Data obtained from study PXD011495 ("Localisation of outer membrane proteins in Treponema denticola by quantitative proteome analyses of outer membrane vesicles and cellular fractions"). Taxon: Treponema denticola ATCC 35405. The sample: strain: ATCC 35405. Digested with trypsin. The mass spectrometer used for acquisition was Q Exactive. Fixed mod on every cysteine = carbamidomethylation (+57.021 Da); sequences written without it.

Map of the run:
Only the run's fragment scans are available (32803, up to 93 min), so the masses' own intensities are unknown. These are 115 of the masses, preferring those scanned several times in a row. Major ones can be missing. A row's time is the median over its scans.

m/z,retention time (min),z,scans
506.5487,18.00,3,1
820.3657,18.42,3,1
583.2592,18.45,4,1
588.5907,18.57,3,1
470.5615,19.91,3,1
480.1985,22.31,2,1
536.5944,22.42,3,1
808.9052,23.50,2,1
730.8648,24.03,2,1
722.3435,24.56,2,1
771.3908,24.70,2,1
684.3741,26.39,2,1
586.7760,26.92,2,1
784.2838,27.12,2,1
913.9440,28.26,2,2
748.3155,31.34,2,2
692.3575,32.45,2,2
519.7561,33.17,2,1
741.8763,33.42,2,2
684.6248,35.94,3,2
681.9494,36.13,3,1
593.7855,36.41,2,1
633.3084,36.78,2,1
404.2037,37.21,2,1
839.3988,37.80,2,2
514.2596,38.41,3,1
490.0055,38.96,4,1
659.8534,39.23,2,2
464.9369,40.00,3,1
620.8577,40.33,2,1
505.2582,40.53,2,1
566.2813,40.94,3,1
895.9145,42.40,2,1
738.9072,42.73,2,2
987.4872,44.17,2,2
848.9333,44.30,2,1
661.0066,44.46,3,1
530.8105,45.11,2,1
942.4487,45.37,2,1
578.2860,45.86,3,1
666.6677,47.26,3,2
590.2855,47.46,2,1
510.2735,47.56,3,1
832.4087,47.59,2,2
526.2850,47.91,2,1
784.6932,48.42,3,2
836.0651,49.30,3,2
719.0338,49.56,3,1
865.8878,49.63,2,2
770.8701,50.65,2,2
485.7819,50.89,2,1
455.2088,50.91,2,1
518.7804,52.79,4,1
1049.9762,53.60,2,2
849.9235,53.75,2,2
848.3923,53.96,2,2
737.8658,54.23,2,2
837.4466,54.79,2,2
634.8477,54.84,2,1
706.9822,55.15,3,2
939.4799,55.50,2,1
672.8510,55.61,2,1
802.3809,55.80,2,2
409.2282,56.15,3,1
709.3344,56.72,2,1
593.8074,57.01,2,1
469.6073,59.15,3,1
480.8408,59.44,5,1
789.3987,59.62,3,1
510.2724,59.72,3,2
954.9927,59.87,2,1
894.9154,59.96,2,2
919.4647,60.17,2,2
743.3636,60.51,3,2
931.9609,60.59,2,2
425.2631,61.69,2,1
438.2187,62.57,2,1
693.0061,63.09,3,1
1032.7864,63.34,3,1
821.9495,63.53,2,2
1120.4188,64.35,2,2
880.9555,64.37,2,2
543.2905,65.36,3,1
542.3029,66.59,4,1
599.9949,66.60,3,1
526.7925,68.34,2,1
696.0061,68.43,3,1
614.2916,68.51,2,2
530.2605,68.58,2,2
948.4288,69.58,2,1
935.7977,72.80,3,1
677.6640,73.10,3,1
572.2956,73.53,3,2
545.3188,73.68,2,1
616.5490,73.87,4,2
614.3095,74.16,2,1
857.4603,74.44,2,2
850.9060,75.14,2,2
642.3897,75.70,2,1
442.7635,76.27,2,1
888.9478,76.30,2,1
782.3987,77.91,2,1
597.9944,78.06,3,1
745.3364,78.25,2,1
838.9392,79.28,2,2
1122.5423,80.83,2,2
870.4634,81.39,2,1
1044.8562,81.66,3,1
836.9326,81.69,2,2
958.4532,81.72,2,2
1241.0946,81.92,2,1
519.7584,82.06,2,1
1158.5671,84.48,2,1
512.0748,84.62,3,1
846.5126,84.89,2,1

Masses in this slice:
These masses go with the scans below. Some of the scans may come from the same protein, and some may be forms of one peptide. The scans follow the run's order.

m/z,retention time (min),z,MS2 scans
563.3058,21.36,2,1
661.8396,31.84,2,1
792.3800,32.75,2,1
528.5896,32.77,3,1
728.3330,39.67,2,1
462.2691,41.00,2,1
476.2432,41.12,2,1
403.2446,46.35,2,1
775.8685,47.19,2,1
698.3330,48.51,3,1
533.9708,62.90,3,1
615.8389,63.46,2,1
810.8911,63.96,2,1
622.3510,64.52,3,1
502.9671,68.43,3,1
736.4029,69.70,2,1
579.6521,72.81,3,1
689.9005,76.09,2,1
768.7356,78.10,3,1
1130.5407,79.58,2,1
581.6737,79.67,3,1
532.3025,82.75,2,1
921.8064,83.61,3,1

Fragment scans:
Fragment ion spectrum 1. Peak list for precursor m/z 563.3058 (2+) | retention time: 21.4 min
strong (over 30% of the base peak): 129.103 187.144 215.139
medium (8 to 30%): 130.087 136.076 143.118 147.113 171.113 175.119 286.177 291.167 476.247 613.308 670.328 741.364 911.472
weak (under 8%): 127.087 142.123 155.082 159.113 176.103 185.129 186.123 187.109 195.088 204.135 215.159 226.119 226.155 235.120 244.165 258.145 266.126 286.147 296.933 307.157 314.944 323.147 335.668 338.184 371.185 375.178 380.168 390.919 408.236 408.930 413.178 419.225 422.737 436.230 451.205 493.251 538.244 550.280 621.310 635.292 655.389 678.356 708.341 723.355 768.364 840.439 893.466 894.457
What each peak is:
* 147.113 = y1
* 204.135 = y2
* 291.167 = y3
* 419.225 = y4
* 476.247 = y5
* 613.308 = y6
* 307.157 = y6²⁺
* 670.328 = y7
* 335.668 = y7²⁺
* 741.364 = y8
* 371.185 = y8²⁺
* 840.439 = y9
* 911.472 = y10
* 215.139 = b2
* 286.177 = b3
* 129.103 = y1-H2O
* 130.087 = y1-NH3
* 186.123 = y2-H2O
* 187.109 = y2-NH3
* 723.355 = y8-H2O
* 893.466 = y10-H2O
* 187.144 = a2
* 143.118 = AV-CO internal
* 171.113 = AV internal
* 185.129 = IA internal
* 195.088 = GH internal
* 266.126 = AGH internal
* 323.147 = HGQ internal
* 380.168 = GHGQ internal
Matches:
1. TIAVAGHGQSGK (99%)
Source protein: Elongation factor G (TDE_0947, Q73P52)

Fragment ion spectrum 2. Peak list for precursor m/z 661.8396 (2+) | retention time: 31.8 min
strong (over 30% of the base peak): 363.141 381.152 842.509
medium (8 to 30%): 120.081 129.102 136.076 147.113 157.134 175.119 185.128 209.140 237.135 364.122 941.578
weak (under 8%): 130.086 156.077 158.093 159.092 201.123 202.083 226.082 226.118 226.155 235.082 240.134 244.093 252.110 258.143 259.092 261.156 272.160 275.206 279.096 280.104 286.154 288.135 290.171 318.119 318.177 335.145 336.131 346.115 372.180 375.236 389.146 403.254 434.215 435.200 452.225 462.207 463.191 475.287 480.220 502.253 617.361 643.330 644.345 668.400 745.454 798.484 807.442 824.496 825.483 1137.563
What each peak is:
* 147.113 = y1
* 275.206 = y2
* 475.287 = y4
* 807.442 = y7
* 1137.563 = y10
* 185.128 = b2
* 272.160 = b3
* 129.102 = y1-H2O
* 130.086 = y1-NH3
* 643.330 = y6-NH3
* 157.134 = a2
* 120.081 = imm. F
Matches:
1. ALSNEFNAAEKK with an M+1 precursor (65%)
Source protein: Zinc carboxypeptidase family protein (TDE_0399, Q73QP4), if the peptide is right

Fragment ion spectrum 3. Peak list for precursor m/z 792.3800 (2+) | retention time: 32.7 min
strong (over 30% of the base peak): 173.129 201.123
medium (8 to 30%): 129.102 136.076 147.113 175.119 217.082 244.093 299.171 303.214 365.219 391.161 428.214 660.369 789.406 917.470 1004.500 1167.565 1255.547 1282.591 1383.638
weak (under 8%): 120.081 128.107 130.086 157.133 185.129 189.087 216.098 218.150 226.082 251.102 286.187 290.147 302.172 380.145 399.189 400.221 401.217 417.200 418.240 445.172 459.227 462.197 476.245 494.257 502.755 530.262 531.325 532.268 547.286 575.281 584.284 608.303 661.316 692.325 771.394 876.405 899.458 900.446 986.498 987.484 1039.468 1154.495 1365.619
What each peak is:
* 147.113 = y1
* 303.214 = y2
* 418.240 = y3
* 531.325 = y4
* 660.369 = y5
* 789.406 = y6
* 917.470 = y7
* 1004.500 = y8
* 502.755 = y8²⁺
* 1167.565 = y9
* 584.284 = y9²⁺
* 1282.591 = y10
* 1383.638 = y11
* 692.325 = y11²⁺
* 201.123 = b2
* 302.172 = b3
* 417.200 = b4
* 129.102 = y1-H2O
* 130.086 = y1-NH3
* 286.187 = y2-NH3
* 401.217 = y3-NH3
* 771.394 = y6-H2O
* 899.458 = y7-H2O
* 900.446 = y7-NH3
* 986.498 = y8-H2O
* 575.281 = y9-H2O²⁺
* 1365.619 = y11-H2O
* 399.189 = b4-H2O
* 173.129 = a2
* 189.087 = TD-CO internal
* 216.098 = SQ internal
* 217.082 = TD internal
* 251.102 = YS internal
* 380.145 = TDY internal
* 136.076 = imm. Y
Matches:
1. TVTDYSQEEIDRK (99%)
Source protein: Elongation factor G (TDE_0947, Q73P52)

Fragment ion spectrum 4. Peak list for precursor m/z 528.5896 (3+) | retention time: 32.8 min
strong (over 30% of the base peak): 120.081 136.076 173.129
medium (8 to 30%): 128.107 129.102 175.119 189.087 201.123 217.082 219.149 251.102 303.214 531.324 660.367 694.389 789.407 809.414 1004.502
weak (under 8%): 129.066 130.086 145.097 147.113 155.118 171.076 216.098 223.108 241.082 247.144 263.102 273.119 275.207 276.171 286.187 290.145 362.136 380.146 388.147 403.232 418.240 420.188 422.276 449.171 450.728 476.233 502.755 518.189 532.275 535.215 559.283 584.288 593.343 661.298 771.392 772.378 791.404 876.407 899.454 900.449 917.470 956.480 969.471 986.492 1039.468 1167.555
The same neutral mass as scan 3, at another charge and at about the same time. Shared peaks include scan 3's y4, y5, y6, y7, y8, y8²⁺, y9 and y9²⁺.
What each peak is:
* 147.113 = y1
* 303.214 = y2
* 418.240 = y3
* 531.324 = y4
* 660.367 = y5
* 789.407 = y6
* 917.470 = y7
* 1004.502 = y8
* 502.755 = y8²⁺
* 1167.555 = y9
* 584.288 = y9²⁺
* 201.123 = b2
* 129.102 = y1-H2O
* 130.086 = y1-NH3
* 286.187 = y2-NH3
* 771.392 = y6-H2O
* 772.378 = y6-NH3
* 899.454 = y7-H2O
* 900.449 = y7-NH3
* 450.728 = y7-NH3²⁺
* 986.492 = y8-H2O
* 173.129 = a2
* 189.087 = TD-CO internal
* 216.098 = SQ internal
* 217.082 = TD internal
* 223.108 = YS-CO internal
* 251.102 = YS internal
* 362.136 = TDY-H2O internal
* 380.146 = TDY internal
* 136.076 = imm. Y
Matches:
1. TVTDYSQEEIDRK (99%)
Source protein: Elongation factor G (TDE_0947, Q73P52)

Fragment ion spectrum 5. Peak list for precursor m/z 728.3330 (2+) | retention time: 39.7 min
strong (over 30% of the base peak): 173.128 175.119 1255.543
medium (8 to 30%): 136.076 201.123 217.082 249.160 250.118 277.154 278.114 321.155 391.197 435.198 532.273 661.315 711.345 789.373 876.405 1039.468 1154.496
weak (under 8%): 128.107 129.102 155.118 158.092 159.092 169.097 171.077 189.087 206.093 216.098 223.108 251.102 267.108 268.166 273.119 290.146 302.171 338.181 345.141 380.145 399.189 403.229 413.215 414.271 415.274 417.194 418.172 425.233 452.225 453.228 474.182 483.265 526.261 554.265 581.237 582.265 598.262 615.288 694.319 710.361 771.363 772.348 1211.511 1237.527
Relative to scan 3, this peptide measures about 128.09 Da lighter. Shared peaks include that scan's b2, b3 and b4. Shifted by that mass: that scan's y2 to 175.119 (y1 here), y3 to 290.146 (y2 here), y4 to 403.229 (y3 here), y5 to 532.273 (y4 here), y6 to 661.315 (y5 here).
What each peak is:
* 175.119 = y1
* 290.146 = y2
* 403.229 = y3
* 532.273 = y4
* 661.315 = y5
* 789.373 = y6
* 876.405 = y7
* 1039.468 = y8
* 1154.496 = y9
* 1255.543 = y10
* 201.123 = b2
* 302.171 = b3
* 417.194 = b4
* 158.092 = y1-NH3
* 273.119 = y2-NH3
* 771.363 = y6-H2O
* 772.348 = y6-NH3
* 1237.527 = y10-H2O
* 399.189 = b4-H2O
* 173.128 = a2
* 189.087 = TD-CO internal
* 216.098 = SQ internal
* 217.082 = TD internal
* 223.108 = YS-CO internal
* 251.102 = YS internal
* 345.141 = SQE internal
* 380.145 = TDY internal
* 474.182 = SQEE internal
* 136.076 = imm. Y
Matches:
1. TVTDYSQEEIDR (99%)
Source protein: Elongation factor G (TDE_0947, Q73P52)

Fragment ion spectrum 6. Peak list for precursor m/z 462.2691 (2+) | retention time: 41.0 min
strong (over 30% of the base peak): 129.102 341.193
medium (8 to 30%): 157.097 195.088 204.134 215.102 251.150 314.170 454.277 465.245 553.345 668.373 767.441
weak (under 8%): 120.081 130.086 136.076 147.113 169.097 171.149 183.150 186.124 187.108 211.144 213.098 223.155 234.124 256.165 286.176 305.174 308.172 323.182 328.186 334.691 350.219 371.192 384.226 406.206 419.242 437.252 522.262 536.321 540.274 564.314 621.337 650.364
What each peak is:
* 147.113 = y1
* 204.134 = y2
* 341.193 = y3
* 454.277 = y4
* 553.345 = y5
* 668.373 = y6
* 334.691 = y6²⁺
* 767.441 = y7
* 384.226 = y7²⁺
* 157.097 = b2
* 256.165 = b3
* 371.192 = b4
* 130.086 = y1-NH3
* 186.124 = y2-H2O
* 187.108 = y2-NH3
* 323.182 = y3-H2O
* 437.252 = y4-NH3
* 536.321 = y5-NH3
* 650.364 = y6-H2O
* 129.102 = a2
* 195.088 = HG internal
* 215.102 = VD internal
* 223.155 = LH-CO internal
* 251.150 = LH internal
* 308.172 = LHG internal
* 314.170 = VVD internal
* 328.186 = DVL internal
* 350.219 = VLH internal
* 465.245 = DVLH internal
Matches:
1. GVVDVLHGK (99%)
Source protein: Elongation factor G (TDE_0947, Q73P52)

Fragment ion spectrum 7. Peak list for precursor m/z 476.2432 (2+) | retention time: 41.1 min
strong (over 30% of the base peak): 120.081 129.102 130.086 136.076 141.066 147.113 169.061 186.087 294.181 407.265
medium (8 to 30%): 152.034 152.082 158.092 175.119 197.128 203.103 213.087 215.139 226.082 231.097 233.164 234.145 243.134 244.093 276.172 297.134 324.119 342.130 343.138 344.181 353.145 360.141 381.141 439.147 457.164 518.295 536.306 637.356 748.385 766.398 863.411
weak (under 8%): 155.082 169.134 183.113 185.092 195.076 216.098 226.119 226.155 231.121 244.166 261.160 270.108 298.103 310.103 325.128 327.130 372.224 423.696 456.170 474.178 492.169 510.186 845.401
What each peak is:
* 147.113 = y1
* 294.181 = y2
* 407.265 = y3
* 536.306 = y4
* 637.356 = y5
* 766.398 = y6
* 186.087 = b2
* 129.102 = y1-H2O
* 130.086 = y1-NH3
* 276.172 = y2-H2O
* 518.295 = y4-H2O
* 748.385 = y6-H2O
* 863.411 = y7-NH3
* 169.061 = b2-NH3
* 298.103 = b3-NH3
* 158.092 = a2
* 203.103 = ET-CO internal
* 213.087 = ET-H2O internal
* 215.139 = EL-CO internal
* 216.098 = NE-CO internal
* 226.082 = NE-H2O internal
* 231.097 = ET internal
* 233.164 = LF-CO internal
* 243.134 = EL internal
* 244.093 = NE internal
* 261.160 = LF internal
* 342.130 = ETE-H2O internal
* 344.181 = TEL internal
* 360.141 = ETE internal
* 120.081 = imm. F
Matches:
1. ANETELFK (99%)
Source protein: Zinc carboxypeptidase family protein (TDE_0399, Q73QP4)

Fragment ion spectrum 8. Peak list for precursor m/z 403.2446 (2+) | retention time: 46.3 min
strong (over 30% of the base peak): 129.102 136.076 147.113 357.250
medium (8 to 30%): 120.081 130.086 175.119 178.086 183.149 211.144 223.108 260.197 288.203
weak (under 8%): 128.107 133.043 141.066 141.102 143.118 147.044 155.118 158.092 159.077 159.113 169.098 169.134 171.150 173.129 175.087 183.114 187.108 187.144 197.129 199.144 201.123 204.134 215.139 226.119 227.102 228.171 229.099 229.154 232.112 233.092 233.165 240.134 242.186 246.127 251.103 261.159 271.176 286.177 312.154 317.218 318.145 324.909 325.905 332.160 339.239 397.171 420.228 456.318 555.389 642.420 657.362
What each peak is:
* 147.113 = y1
* 260.197 = y2
* 357.250 = y3
* 456.318 = y4
* 555.389 = y5
* 642.420 = y6
* 251.103 = b2
* 129.102 = y1-H2O
* 130.086 = y1-NH3
* 242.186 = y2-H2O
* 339.239 = y3-H2O
* 233.092 = b2-H2O
* 332.160 = b3-H2O
* 223.108 = a2
* 159.113 = SV-CO internal
* 169.098 = SV-H2O internal
* 169.134 = VP-CO internal
* 171.150 = VV-CO internal
* 183.149 = PI-CO internal
* 187.108 = SV internal
* 197.129 = VP internal
* 199.144 = VV internal
* 211.144 = PI internal
* 286.177 = SVV internal
* 136.076 = imm. Y
Matches:
1. YSVVPIK (99%)
Source protein: Zinc carboxypeptidase family protein (TDE_0399, Q73QP4)

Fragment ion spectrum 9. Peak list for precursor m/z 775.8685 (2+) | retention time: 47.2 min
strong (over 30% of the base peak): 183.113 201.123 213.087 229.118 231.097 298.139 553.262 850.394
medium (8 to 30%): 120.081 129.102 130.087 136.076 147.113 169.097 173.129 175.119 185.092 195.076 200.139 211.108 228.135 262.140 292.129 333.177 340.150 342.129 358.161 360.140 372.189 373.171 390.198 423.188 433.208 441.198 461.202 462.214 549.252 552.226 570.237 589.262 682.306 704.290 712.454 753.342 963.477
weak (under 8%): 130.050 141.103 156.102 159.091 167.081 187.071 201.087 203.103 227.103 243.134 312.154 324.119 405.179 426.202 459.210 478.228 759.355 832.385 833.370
What each peak is:
* 147.113 = y1
* 262.140 = y2
* 390.198 = y3
* 553.262 = y4
* 682.306 = y5
* 753.342 = y6
* 850.394 = y7
* 963.477 = y8
* 229.118 = b2
* 358.161 = b3
* 459.210 = b4
* 129.102 = y1-H2O
* 130.087 = y1-NH3
* 372.189 = y3-H2O
* 373.171 = y3-NH3
* 832.385 = y7-H2O
* 833.370 = y7-NH3
* 211.108 = b2-H2O
* 340.150 = b3-H2O
* 441.198 = b4-H2O
* 570.237 = b5-H2O
* 201.123 = a2
* 141.103 = PA-CO internal
* 169.097 = PA internal
* 201.087 = AE internal
* 203.103 = ET-CO internal
* 213.087 = ET-H2O internal
* 231.097 = ET internal
* 243.134 = EI internal
* 292.129 = YQ internal
* 298.139 = PAE internal
* 342.129 = ETE-H2O internal
* 360.140 = ETE internal
* 461.202 = PAEY internal
* 589.262 = PAEYQ internal
* 704.290 = PAEYQD internal
* 136.076 = imm. Y
Matches:
1. EVETEIPAEYQDK (99%)
Source protein: Elongation factor G (TDE_0947, Q73P52)

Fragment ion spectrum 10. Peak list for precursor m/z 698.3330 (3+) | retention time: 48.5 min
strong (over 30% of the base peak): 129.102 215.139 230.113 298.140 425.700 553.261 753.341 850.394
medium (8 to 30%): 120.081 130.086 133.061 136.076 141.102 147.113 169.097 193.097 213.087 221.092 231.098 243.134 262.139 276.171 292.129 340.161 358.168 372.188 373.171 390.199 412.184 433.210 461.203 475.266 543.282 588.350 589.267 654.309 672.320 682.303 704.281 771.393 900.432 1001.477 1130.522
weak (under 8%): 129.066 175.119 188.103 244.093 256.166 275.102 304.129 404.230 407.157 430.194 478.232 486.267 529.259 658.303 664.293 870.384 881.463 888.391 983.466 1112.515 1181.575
Relative to scan 9, this peptide measures about 542.25 Da heavier. Shared peaks include that scan's y1, y2, y3, y4, y5, y6 and y7. Shifted by that mass: scan 9's b3 to 900.432 (b8 here), b4 to 1001.477 (b9 here).
What each peak is:
* 147.113 = y1
* 262.139 = y2
* 390.199 = y3
* 553.261 = y4
* 682.303 = y5
* 753.341 = y6
* 850.394 = y7
* 425.700 = y7²⁺
* 243.134 = b2
* 543.282 = b5
* 672.320 = b6
* 771.393 = b7
* 900.432 = b8
* 1001.477 = b9
* 1130.522 = b10
* 129.102 = y1-H2O
* 130.086 = y1-NH3
* 372.188 = y3-H2O
* 373.171 = y3-NH3
* 664.293 = y5-H2O
* 654.309 = b6-H2O
* 983.466 = b9-H2O
* 1112.515 = b10-H2O
* 215.139 = a2
* 141.102 = PA-CO internal
* 169.097 = PA internal
* 213.087 = ET-H2O internal
* 231.098 = ET internal
* 244.093 = QD internal
* 292.129 = YQ internal
* 298.140 = PAE internal
* 407.157 = YQD internal
* 430.194 = EDGK internal
* 461.203 = PAEY internal
* 136.076 = imm. Y
Matches:
1. IEDGKEVETEIPAEYQDK (99%)
Source protein: Elongation factor G (TDE_0947, Q73P52)

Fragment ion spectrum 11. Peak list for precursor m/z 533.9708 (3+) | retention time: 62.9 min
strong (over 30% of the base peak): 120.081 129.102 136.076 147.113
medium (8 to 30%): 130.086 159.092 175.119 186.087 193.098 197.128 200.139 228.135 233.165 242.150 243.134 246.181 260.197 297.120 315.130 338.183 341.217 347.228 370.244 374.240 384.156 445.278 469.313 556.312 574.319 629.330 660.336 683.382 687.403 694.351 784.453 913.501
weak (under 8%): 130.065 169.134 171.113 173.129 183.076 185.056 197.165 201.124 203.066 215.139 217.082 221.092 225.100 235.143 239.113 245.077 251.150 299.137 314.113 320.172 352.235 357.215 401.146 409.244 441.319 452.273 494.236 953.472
What each peak is:
* 147.113 = y1
* 260.197 = y2
* 374.240 = y3
* 445.278 = y4
* 574.319 = y5
* 687.403 = y6
* 370.244 = b3
* 469.313 = b4
* 784.453 = b7
* 913.501 = b8
* 129.102 = y1-H2O
* 130.086 = y1-NH3
* 357.215 = y3-NH3
* 556.312 = y5-H2O
* 352.235 = b3-H2O
* 441.319 = a4
* 297.120 = EAN-H2O internal
* 315.130 = EAN internal
* 341.217 = LQV internal
Matches:
1. KLQVLSDELEANIK (99%)
Source protein: Zinc carboxypeptidase family protein (TDE_0399, Q73QP4)
Probable second peptide in the scan: VTHLGADYLGYYVK (3+, m/z 533.61): b2 201.124, y2 246.181, b3 338.183, y3 409.244, y5 629.330, b7 694.351

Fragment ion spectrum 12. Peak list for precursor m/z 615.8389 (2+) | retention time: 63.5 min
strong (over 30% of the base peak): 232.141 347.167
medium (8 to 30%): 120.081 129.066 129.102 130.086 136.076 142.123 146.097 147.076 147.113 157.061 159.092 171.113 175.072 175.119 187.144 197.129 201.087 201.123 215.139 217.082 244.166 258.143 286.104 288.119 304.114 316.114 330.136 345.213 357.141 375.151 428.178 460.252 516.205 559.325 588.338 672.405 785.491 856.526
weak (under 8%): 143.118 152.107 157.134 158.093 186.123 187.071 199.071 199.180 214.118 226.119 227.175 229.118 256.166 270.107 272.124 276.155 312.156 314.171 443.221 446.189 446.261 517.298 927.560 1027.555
What each peak is:
* 175.119 = y1
* 232.141 = y2
* 347.167 = y3
* 460.252 = y4
* 559.325 = y5
* 672.405 = y6
* 785.491 = y7
* 856.526 = y8
* 927.560 = y9
* 175.072 = b2
* 304.114 = b3
* 375.151 = b4
* 446.189 = b5
* 158.093 = y1-NH3
* 443.221 = y4-NH3
* 157.061 = b2-H2O
* 286.104 = b3-H2O
* 357.141 = b4-H2O
* 428.178 = b5-H2O
* 147.076 = a2
* 199.071 = SE-H2O internal
* 199.180 = LI-CO internal
* 201.087 = EA internal
* 201.123 = LD-CO internal
* 217.082 = SE internal
* 227.175 = LI internal
* 229.118 = LD internal
* 256.166 = AAL internal
* 270.107 = SEA-H2O internal
* 272.124 = EAA internal
* 288.119 = SEA internal
Matches:
1. SSEAALIVLDGR (99%)
Source protein: Elongation factor G (TDE_0947, Q73P52)

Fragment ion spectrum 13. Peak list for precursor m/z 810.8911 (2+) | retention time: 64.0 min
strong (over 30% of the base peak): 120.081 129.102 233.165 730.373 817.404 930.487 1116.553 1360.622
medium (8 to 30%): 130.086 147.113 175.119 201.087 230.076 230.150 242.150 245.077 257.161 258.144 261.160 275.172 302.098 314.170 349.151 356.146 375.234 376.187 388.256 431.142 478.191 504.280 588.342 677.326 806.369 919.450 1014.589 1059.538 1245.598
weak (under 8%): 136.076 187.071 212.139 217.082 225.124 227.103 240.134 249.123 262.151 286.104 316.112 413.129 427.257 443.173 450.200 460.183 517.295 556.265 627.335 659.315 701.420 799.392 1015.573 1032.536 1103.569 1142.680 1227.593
What each peak is:
* 175.119 = y1
* 262.151 = y2
* 375.234 = y3
* 504.280 = y4
* 730.373 = y6
* 817.404 = y7
* 930.487 = y8
* 1059.538 = y9
* 1116.553 = y10
* 1245.598 = y11
* 1360.622 = y12
* 261.160 = b2
* 376.187 = b3
* 799.392 = y7-H2O
* 1227.593 = y11-H2O
* 233.165 = a2
* 187.071 = EG internal
* 217.082 = DE-CO internal
* 227.103 = PE internal
* 245.077 = DE internal
* 302.098 = DEG internal
* 316.112 = EGE internal
* 356.146 = PEE internal
* 431.142 = DEGE internal
* 556.265 = PEEIS internal
* 120.081 = imm. F
Matches:
1. FIDEGELSPEEISR (99%)
Source protein: Elongation factor G (TDE_0947, Q73P52)
Probable second peptide in the scan: GGDFTKAEIIAELQK (2+, m/z 810.44): y1 147.113, b3 230.076, y2 275.172, y3 388.256, b5 478.191, y4 517.295, b7 677.326, y6 701.420, b8 806.369, b9 919.450, y9 1014.589, b10 1032.536, b11 1103.569, y10 1142.680

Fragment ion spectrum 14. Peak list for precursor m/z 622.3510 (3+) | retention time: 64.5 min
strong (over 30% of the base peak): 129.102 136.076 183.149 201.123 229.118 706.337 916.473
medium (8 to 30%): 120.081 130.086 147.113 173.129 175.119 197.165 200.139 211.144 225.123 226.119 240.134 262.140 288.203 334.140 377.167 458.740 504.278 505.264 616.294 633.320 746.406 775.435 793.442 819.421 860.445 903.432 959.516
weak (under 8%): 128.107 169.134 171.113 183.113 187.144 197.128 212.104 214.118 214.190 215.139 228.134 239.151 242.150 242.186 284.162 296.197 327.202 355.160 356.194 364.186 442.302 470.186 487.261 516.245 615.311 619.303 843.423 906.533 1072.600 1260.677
What each peak is:
* 147.113 = y1
* 262.140 = y2
* 377.167 = y3
* 505.264 = y4
* 633.320 = y5
* 746.406 = y6
* 860.445 = y7
* 959.516 = y8
* 1072.600 = y9
* 1260.677 = y11
* 242.186 = b2
* 442.302 = b4
* 793.442 = b7
* 906.533 = b8
* 129.102 = y1-H2O
* 130.086 = y1-NH3
* 615.311 = y5-H2O
* 616.294 = y5-NH3
* 843.423 = y7-NH3
* 775.435 = b7-H2O
* 214.190 = a2
* 327.202 = LVN internal
* 356.194 = NLQ internal
* 364.186 = SIY internal
* 136.076 = imm. Y
Matches:
1. KISIYSTLVNLQKDDK (99%)
Source protein: Elongation factor G (TDE_0947, Q73P52)

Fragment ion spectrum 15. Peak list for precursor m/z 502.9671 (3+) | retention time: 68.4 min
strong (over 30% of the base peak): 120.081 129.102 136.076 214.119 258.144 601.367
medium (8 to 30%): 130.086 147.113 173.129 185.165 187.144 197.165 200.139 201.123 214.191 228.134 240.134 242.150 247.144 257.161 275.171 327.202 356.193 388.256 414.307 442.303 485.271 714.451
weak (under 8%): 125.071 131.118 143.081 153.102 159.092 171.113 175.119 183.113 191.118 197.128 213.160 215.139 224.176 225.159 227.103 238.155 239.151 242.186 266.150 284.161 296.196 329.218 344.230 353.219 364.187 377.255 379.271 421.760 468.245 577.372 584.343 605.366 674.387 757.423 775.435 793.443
Compared with scan 14, this peptide measures about 358.15 Da lighter. The peaks in common include that scan's b2, b4, b7 and y1. Moved by the same mass: scan 14's y5 to 275.171 (y2 here), y6 to 388.256 (y3 here), y8 to 601.367 (y5 here), y9 to 714.451 (y6 here).
What each peak is:
* 147.113 = y1
* 275.171 = y2
* 388.256 = y3
* 601.367 = y5
* 714.451 = y6
* 242.186 = b2
* 329.218 = b3
* 442.303 = b4
* 605.366 = b5
* 793.443 = b7
* 129.102 = y1-H2O
* 130.086 = y1-NH3
* 257.161 = y2-H2O
* 258.144 = y2-NH3
* 485.271 = y4-NH3
* 584.343 = y5-NH3
* 224.176 = b2-H2O
* 225.159 = b2-NH3
* 674.387 = b6-H2O
* 775.435 = b7-H2O
* 214.191 = a2
* 414.307 = a4
* 577.372 = a5
* 173.129 = IS-CO internal
* 183.113 = IS-H2O internal
* 185.165 = LV-CO internal
* 187.144 = TL-CO internal
* 197.128 = TL-H2O internal
* 200.139 = NL-CO internal
* 201.123 = IS internal
* 213.160 = LV internal
* 214.119 = VN internal
* 215.139 = TL internal
* 228.134 = NL internal
* 242.150 = LQ internal
* 327.202 = LVN internal
* 356.193 = NLQ internal
* 364.187 = SIY internal
* 136.076 = imm. Y
Matches:
1. KISIYSTLVNLQK (99%)
Source protein: Elongation factor G (TDE_0947, Q73P52)

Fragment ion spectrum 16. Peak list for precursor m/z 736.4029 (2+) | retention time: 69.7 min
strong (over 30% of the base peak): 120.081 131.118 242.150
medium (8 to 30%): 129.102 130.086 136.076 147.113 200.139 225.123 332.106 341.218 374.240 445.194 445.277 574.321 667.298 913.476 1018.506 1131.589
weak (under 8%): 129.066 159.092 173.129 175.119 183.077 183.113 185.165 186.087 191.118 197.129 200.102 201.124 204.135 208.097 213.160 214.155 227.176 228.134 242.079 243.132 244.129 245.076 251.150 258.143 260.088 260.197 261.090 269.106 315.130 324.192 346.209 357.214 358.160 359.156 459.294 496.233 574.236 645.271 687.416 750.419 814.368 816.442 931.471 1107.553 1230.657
Compared with scan 11, this peptide measures about 128.10 Da lighter. The peaks in common include that scan's y1, y2, y3, y4 and y5. Shifted by that mass: that scan's b3 to 242.150 (b2 here), b4 to 341.218 (b3 here).
What each peak is:
* 147.113 = y1
* 260.197 = y2
* 374.240 = y3
* 445.277 = y4
* 574.321 = y5
* 816.442 = y7
* 931.471 = y8
* 1018.506 = y9
* 1131.589 = y10
* 1230.657 = y11
* 242.150 = b2
* 341.218 = b3
* 129.102 = y1-H2O
* 130.086 = y1-NH3
* 357.214 = y3-NH3
* 225.123 = b2-NH3
* 324.192 = b3-NH3
* 214.155 = a2
* 173.129 = LS-CO internal
* 183.113 = LS-H2O internal
* 185.165 = VL-CO internal
* 186.087 = AN internal
* 200.139 = QV-CO internal
* 201.124 = LS internal
* 213.160 = VL internal
* 228.134 = QV internal
* 243.132 = EL internal
* 245.076 = DE internal
* 315.130 = EAN internal
* 358.160 = DEL internal
* 445.194 = LSDE internal
Matches:
1. LQVLSDELEANIK (99%)
Source protein: Zinc carboxypeptidase family protein (TDE_0399, Q73QP4)

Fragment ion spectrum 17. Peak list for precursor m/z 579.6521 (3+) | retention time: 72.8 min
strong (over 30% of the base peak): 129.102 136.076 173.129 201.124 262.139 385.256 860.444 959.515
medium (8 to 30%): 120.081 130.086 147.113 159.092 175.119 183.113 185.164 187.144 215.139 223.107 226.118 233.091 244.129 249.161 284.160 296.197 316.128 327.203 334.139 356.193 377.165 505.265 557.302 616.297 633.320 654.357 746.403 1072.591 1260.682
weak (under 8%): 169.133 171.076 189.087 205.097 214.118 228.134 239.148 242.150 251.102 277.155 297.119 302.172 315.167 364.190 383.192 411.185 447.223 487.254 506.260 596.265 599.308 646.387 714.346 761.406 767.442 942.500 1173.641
Against scan 14, the neutral mass is about 128.10 Da lighter. Recurring here: that scan's y3, y4, y5, y6, y7, y8, y9 and y11.
What each peak is:
* 147.113 = y1
* 262.139 = y2
* 377.165 = y3
* 189.087 = y3²⁺
* 505.265 = y4
* 633.320 = y5
* 746.403 = y6
* 860.444 = y7
* 959.515 = y8
* 1072.591 = y9
* 1173.641 = y10
* 1260.682 = y11
* 201.124 = b2
* 129.102 = y1-H2O
* 130.086 = y1-NH3
* 244.129 = y2-H2O
* 487.254 = y4-H2O
* 616.297 = y5-NH3
* 942.500 = y8-NH3
* 183.113 = b2-H2O
* 296.197 = b3-H2O
* 173.129 = a2
* 187.144 = TL-CO internal
* 214.118 = VN internal
* 215.139 = TL internal
* 223.107 = YS-CO internal
* 228.134 = NL internal
* 233.091 = YS-H2O internal
* 242.150 = LQ internal
* 249.161 = IY-CO internal
* 251.102 = YS internal
* 277.155 = IY internal
* 284.160 = STL-H2O internal
* 302.172 = STL internal
* 327.203 = LVN internal
* 356.193 = NLQ internal
* 136.076 = imm. Y
Matches:
1. ISIYSTLVNLQKDDK (99%)
Source protein: Elongation factor G (TDE_0947, Q73P52)

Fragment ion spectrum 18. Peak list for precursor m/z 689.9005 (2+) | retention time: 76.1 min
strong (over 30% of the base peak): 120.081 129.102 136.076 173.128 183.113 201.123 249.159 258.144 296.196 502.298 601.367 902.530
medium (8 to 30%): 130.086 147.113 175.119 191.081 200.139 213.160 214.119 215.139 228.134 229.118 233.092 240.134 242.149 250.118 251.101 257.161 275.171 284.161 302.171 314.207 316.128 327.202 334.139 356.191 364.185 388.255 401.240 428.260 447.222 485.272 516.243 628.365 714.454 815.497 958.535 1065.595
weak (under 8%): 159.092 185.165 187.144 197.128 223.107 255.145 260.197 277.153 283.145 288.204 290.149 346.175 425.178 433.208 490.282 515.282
Relative to scan 15, the neutral mass is about 128.09 Da lighter. Shared peaks include that scan's y1, y2, y3, y5 and y6. Shifted by that mass: scan 15's b3 to 201.123 (b2 here), b4 to 314.207 (b3 here).
What each peak is:
* 147.113 = y1
* 275.171 = y2
* 388.255 = y3
* 502.298 = y4
* 601.367 = y5
* 714.454 = y6
* 815.497 = y7
* 902.530 = y8
* 1065.595 = y9
* 201.123 = b2
* 314.207 = b3
* 129.102 = y1-H2O
* 130.086 = y1-NH3
* 257.161 = y2-H2O
* 258.144 = y2-NH3
* 485.272 = y4-NH3
* 183.113 = b2-H2O
* 296.196 = b3-H2O
* 173.128 = a2
* 185.165 = LV-CO internal
* 187.144 = TL-CO internal
* 197.128 = TL-H2O internal
* 200.139 = NL-CO internal
* 213.160 = LV internal
* 214.119 = VN internal
* 215.139 = TL internal
* 223.107 = YS-CO internal
* 228.134 = NL internal
* 233.092 = YS-H2O internal
* 242.149 = LQ internal
* 249.159 = IY-CO internal
* 251.101 = YS internal
* 277.153 = IY internal
* 284.161 = STL-H2O internal
* 302.171 = STL internal
* 327.202 = LVN internal
* 346.175 = SIY-H2O internal
* 356.191 = NLQ internal
* 364.185 = SIY internal
* 401.240 = STLV internal
* 136.076 = imm. Y
Matches:
1. ISIYSTLVNLQK (99%)
Source protein: Elongation factor G (TDE_0947, Q73P52)

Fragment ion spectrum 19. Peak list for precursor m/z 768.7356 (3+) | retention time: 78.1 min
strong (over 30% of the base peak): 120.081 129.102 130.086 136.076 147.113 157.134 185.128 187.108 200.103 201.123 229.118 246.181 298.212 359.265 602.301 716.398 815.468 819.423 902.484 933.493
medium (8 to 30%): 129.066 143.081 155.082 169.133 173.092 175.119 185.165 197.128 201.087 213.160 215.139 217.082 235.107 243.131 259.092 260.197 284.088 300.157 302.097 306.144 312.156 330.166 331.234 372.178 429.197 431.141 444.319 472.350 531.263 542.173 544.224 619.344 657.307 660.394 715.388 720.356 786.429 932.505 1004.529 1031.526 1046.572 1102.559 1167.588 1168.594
What each peak is:
* 147.113 = y1
* 246.181 = y2
* 359.265 = y3
* 472.350 = y4
* 902.484 = y8
* 1031.526 = y9
* 1102.559 = y10
* 720.356 = b6
* 819.423 = b7
* 932.505 = b8
* 129.102 = y1-H2O
* 130.086 = y1-NH3
* 200.103 = AGA internal
* 284.088 = EGD-H2O internal
* 300.157 = DAL internal
* 302.097 = EGD internal
* 372.178 = EEL internal
* 429.197 = DALE internal
* 431.141 = EGDE internal
* 136.076 = imm. Y
Matches:
1. YKDALEVLAGAAAEGDEELLVK (90%)
Source protein: Elongation factor G (TDE_0947, Q73P52)
Probable second peptide in the scan: DVPVKEYVVVEGDTLSEIALK (3+, m/z 768.42): y2 260.197, b3 312.156, y3 331.234, y4 444.319, y6 660.394, y10 1046.572

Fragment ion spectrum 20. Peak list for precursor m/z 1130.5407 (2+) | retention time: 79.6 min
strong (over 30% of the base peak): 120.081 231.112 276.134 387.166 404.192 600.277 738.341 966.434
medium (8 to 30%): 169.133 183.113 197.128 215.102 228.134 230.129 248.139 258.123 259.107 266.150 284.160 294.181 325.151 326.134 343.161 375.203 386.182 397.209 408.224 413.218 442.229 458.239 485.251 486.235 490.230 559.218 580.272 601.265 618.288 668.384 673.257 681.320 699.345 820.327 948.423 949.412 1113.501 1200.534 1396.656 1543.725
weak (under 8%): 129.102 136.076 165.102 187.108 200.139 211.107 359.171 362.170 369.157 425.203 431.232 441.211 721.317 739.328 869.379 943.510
What each peak is:
* 294.181 = y2
* 408.224 = y3
* 580.272 = y5
* 681.320 = y6
* 738.341 = y7
* 869.379 = y8
* 966.434 = y9
* 1113.501 = y10
* 1200.534 = y11
* 1396.656 = y13
* 1543.725 = y14
* 276.134 = b2
* 404.192 = b3
* 618.288 = b5
* 129.102 = y1-H2O
* 721.317 = y7-NH3
* 948.423 = y9-H2O
* 949.412 = y9-NH3
* 258.123 = b2-H2O
* 259.107 = b2-NH3
* 386.182 = b3-H2O
* 387.166 = b3-NH3
* 485.251 = b4-H2O
* 486.235 = b4-NH3
* 600.277 = b5-H2O
* 601.265 = b5-NH3
* 699.345 = b6-H2O
* 248.139 = a2
* 169.133 = PV-CO internal
* 187.108 = VS internal
* 197.128 = PV internal
* 200.139 = QV-CO internal
* 215.102 = VD internal
* 228.134 = QV internal
* 266.150 = PVS-H2O internal
* 284.160 = PVS internal
* 343.161 = QVD internal
* 362.170 = DVF internal
* 375.203 = FQV internal
* 442.229 = QVDV internal
* 490.230 = FQVD internal
* 559.218 = PMGTGD internal
* 120.081 = imm. F
Matches:
1. QFQVDVFPVSFPMGTGDNFK (99%)
Source protein: Elongation factor G (TDE_0947, Q73P52)

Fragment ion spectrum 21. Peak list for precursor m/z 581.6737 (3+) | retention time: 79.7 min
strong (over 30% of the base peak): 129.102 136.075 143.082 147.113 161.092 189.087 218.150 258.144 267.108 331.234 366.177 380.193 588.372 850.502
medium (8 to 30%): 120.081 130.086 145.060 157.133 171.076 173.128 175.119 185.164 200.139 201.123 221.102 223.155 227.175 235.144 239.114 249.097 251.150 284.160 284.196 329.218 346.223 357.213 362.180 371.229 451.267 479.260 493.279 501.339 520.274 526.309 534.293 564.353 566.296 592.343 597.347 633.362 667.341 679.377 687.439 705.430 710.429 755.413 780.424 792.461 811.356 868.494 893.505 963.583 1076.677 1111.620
What each peak is:
* 147.113 = y1
* 218.150 = y2
* 331.234 = y3
* 501.339 = y5
* 588.372 = y6
* 687.439 = y7
* 850.502 = y8
* 963.583 = y9
* 1076.677 = y10
* 189.087 = b2
* 667.341 = b6
* 780.424 = b7
* 893.505 = b8
* 129.102 = y1-H2O
* 130.086 = y1-NH3
* 200.139 = y2-H2O
* 201.123 = y2-NH3
* 171.076 = b2-H2O
* 284.160 = b3-H2O
* 161.092 = a2
* 145.060 = SG internal
* 223.155 = HL-CO internal
* 227.175 = LL internal
* 239.114 = EH-CO internal
* 249.097 = EH-H2O internal
* 251.150 = HL internal
* 258.144 = SGL internal
* 267.108 = EH internal
* 284.196 = GLI internal
* 357.213 = VSGL internal
* 362.180 = EHL-H2O internal
* 366.177 = VEH internal
* 371.229 = SGLI internal
* 380.193 = EHL internal
* 479.260 = LVEH internal
* 493.279 = EHLL internal
* 136.075 = imm. Y
Matches:
1. TSLVEHLLYVSGLIAK (99%)
Source protein: Elongation factor G (TDE_0947, Q73P52)

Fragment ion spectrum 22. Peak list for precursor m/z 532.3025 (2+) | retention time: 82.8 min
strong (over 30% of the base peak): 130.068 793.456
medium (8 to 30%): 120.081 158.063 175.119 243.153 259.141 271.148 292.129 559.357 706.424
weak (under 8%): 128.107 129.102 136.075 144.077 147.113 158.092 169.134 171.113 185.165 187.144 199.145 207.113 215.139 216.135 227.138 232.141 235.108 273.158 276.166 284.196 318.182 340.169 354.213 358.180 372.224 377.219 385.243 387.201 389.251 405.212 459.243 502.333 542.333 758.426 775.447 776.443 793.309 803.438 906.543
What each peak is:
* 175.119 = y1
* 276.166 = y2
* 389.251 = y3
* 502.333 = y4
* 559.357 = y5
* 706.424 = y6
* 793.456 = y7
* 906.543 = y8
* 158.063 = b1
* 271.148 = b2
* 358.180 = b3
* 158.092 = y1-NH3
* 259.141 = y2-NH3
* 372.224 = y3-NH3
* 542.333 = y5-NH3
* 775.447 = y7-H2O
* 340.169 = b3-H2O
* 130.068 = a1
* 243.153 = a2
* 171.113 = GL internal
* 187.144 = LT-CO internal
* 207.113 = SF-CO internal
* 215.139 = LT internal
* 235.108 = SF internal
* 284.196 = GLL internal
* 292.129 = SFG internal
* 318.182 = FGL internal
* 385.243 = GLLT internal
* 405.212 = LSFG internal
* 120.081 = imm. F
Matches:
1. (+26.02)-MLSFGLLTR (90%)
Source protein: Zinc carboxypeptidase family protein (TDE_0399, Q73QP4)

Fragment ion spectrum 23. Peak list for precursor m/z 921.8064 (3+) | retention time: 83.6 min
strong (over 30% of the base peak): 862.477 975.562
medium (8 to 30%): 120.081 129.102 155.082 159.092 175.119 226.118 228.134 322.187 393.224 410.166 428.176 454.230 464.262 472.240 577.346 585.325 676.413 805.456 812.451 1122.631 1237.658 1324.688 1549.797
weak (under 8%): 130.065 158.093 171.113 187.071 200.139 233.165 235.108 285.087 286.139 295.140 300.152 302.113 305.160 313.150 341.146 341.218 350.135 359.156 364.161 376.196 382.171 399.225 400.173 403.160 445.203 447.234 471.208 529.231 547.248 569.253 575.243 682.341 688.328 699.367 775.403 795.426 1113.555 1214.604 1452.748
What each peak is:
* 175.119 = y1
* 322.187 = y2
* 393.224 = y3
* 464.262 = y4
* 577.346 = y5
* 676.413 = y6
* 805.456 = y7
* 862.477 = y8
* 975.562 = y9
* 1122.631 = y10
* 1237.658 = y11
* 1324.688 = y12
* 1452.748 = y14
* 1549.797 = y15
* 775.403 = y15²⁺
* 359.156 = b3
* 472.240 = b4
* 585.325 = b5
* 699.367 = b6
* 812.451 = b7
* 1113.555 = b9
* 1214.604 = b10
* 158.093 = y1-NH3
* 305.160 = y2-NH3
* 376.196 = y3-NH3
* 447.234 = y4-NH3
* 341.146 = b3-H2O
* 454.230 = b4-H2O
* 682.341 = b6-NH3
* 795.426 = b7-NH3
* 155.082 = PG internal
* 171.113 = IG internal
* 187.071 = GE internal
* 200.139 = IN-CO internal
* 226.118 = PGA internal
* 228.134 = IN internal
* 286.139 = GEV internal
* 302.113 = WD internal
* 313.150 = PGAS internal
* 341.218 = LIN internal
* 350.135 = SDF internal
* 399.225 = IGEV internal
* 403.160 = WDT internal
* 428.176 = PGASD internal
* 575.243 = PGASDF internal
* 120.081 = imm. F
* 159.092 = imm. W
Matches:
1. DDKLINIWDTPGASDFIGEVIAAFR (99%)
Source protein: Elongation factor G (TDE_0947, Q73P52)

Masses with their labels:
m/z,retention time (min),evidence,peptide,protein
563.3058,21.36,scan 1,TIAVAGHGQSGK,Elongation factor G (Q73P52)
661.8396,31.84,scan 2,ALSNEFNAAEKK with an M+1 precursor (uncertain),"Zinc carboxypeptidase family protein (Q73QP4), if the peptide is right"
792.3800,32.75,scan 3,TVTDYSQEEIDRK,Elongation factor G (Q73P52)
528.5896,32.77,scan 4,TVTDYSQEEIDRK,Elongation factor G (Q73P52)
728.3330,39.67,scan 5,TVTDYSQEEIDR,Elongation factor G (Q73P52)
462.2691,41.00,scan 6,GVVDVLHGK,Elongation factor G (Q73P52)
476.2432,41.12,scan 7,ANETELFK,Zinc carboxypeptidase family protein (Q73QP4)
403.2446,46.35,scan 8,YSVVPIK,Zinc carboxypeptidase family protein (Q73QP4)
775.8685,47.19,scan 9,EVETEIPAEYQDK,Elongation factor G (Q73P52)
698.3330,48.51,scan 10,IEDGKEVETEIPAEYQDK,Elongation factor G (Q73P52)
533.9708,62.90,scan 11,KLQVLSDELEANIK,Zinc carboxypeptidase family protein (Q73QP4)
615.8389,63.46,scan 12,SSEAALIVLDGR,Elongation factor G (Q73P52)
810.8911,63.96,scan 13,FIDEGELSPEEISR,Elongation factor G (Q73P52)
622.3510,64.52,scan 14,KISIYSTLVNLQKDDK,Elongation factor G (Q73P52)
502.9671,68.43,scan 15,KISIYSTLVNLQK,Elongation factor G (Q73P52)
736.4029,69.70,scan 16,LQVLSDELEANIK,Zinc carboxypeptidase family protein (Q73QP4)
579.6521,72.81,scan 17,ISIYSTLVNLQKDDK,Elongation factor G (Q73P52)
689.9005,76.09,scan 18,ISIYSTLVNLQK,Elongation factor G (Q73P52)
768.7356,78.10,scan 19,YKDALEVLAGAAAEGDEELLVK,Elongation factor G (Q73P52)
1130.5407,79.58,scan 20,QFQVDVFPVSFPMGTGDNFK,Elongation factor G (Q73P52)
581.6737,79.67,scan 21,TSLVEHLLYVSGLIAK,Elongation factor G (Q73P52)
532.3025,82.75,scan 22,(+26.02)-MLSFGLLTR,Zinc carboxypeptidase family protein (Q73QP4)
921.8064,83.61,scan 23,DDKLINIWDTPGASDFIGEVIAAFR,Elongation factor G (Q73P52)

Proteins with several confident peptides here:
- Scans 1, 3, 4, 5, 6, 9, 10, 12, 13, 14, 15, 17, 18, 19, 20, 21 and 23: 16 peptides of Elongation factor G (TDE_0947, Q73P52). These scans cover residues 10-37, 46-107, 152-180 and 184-237 of its 692 residues.
- Scans 7, 8, 11, 16 and 22: 5 peptides of Zinc carboxypeptidase family protein (TDE_0399, Q73QP4). These scans cover residues 364-380 and 405-425 of its 445 residues. Scan 2 may belong here too.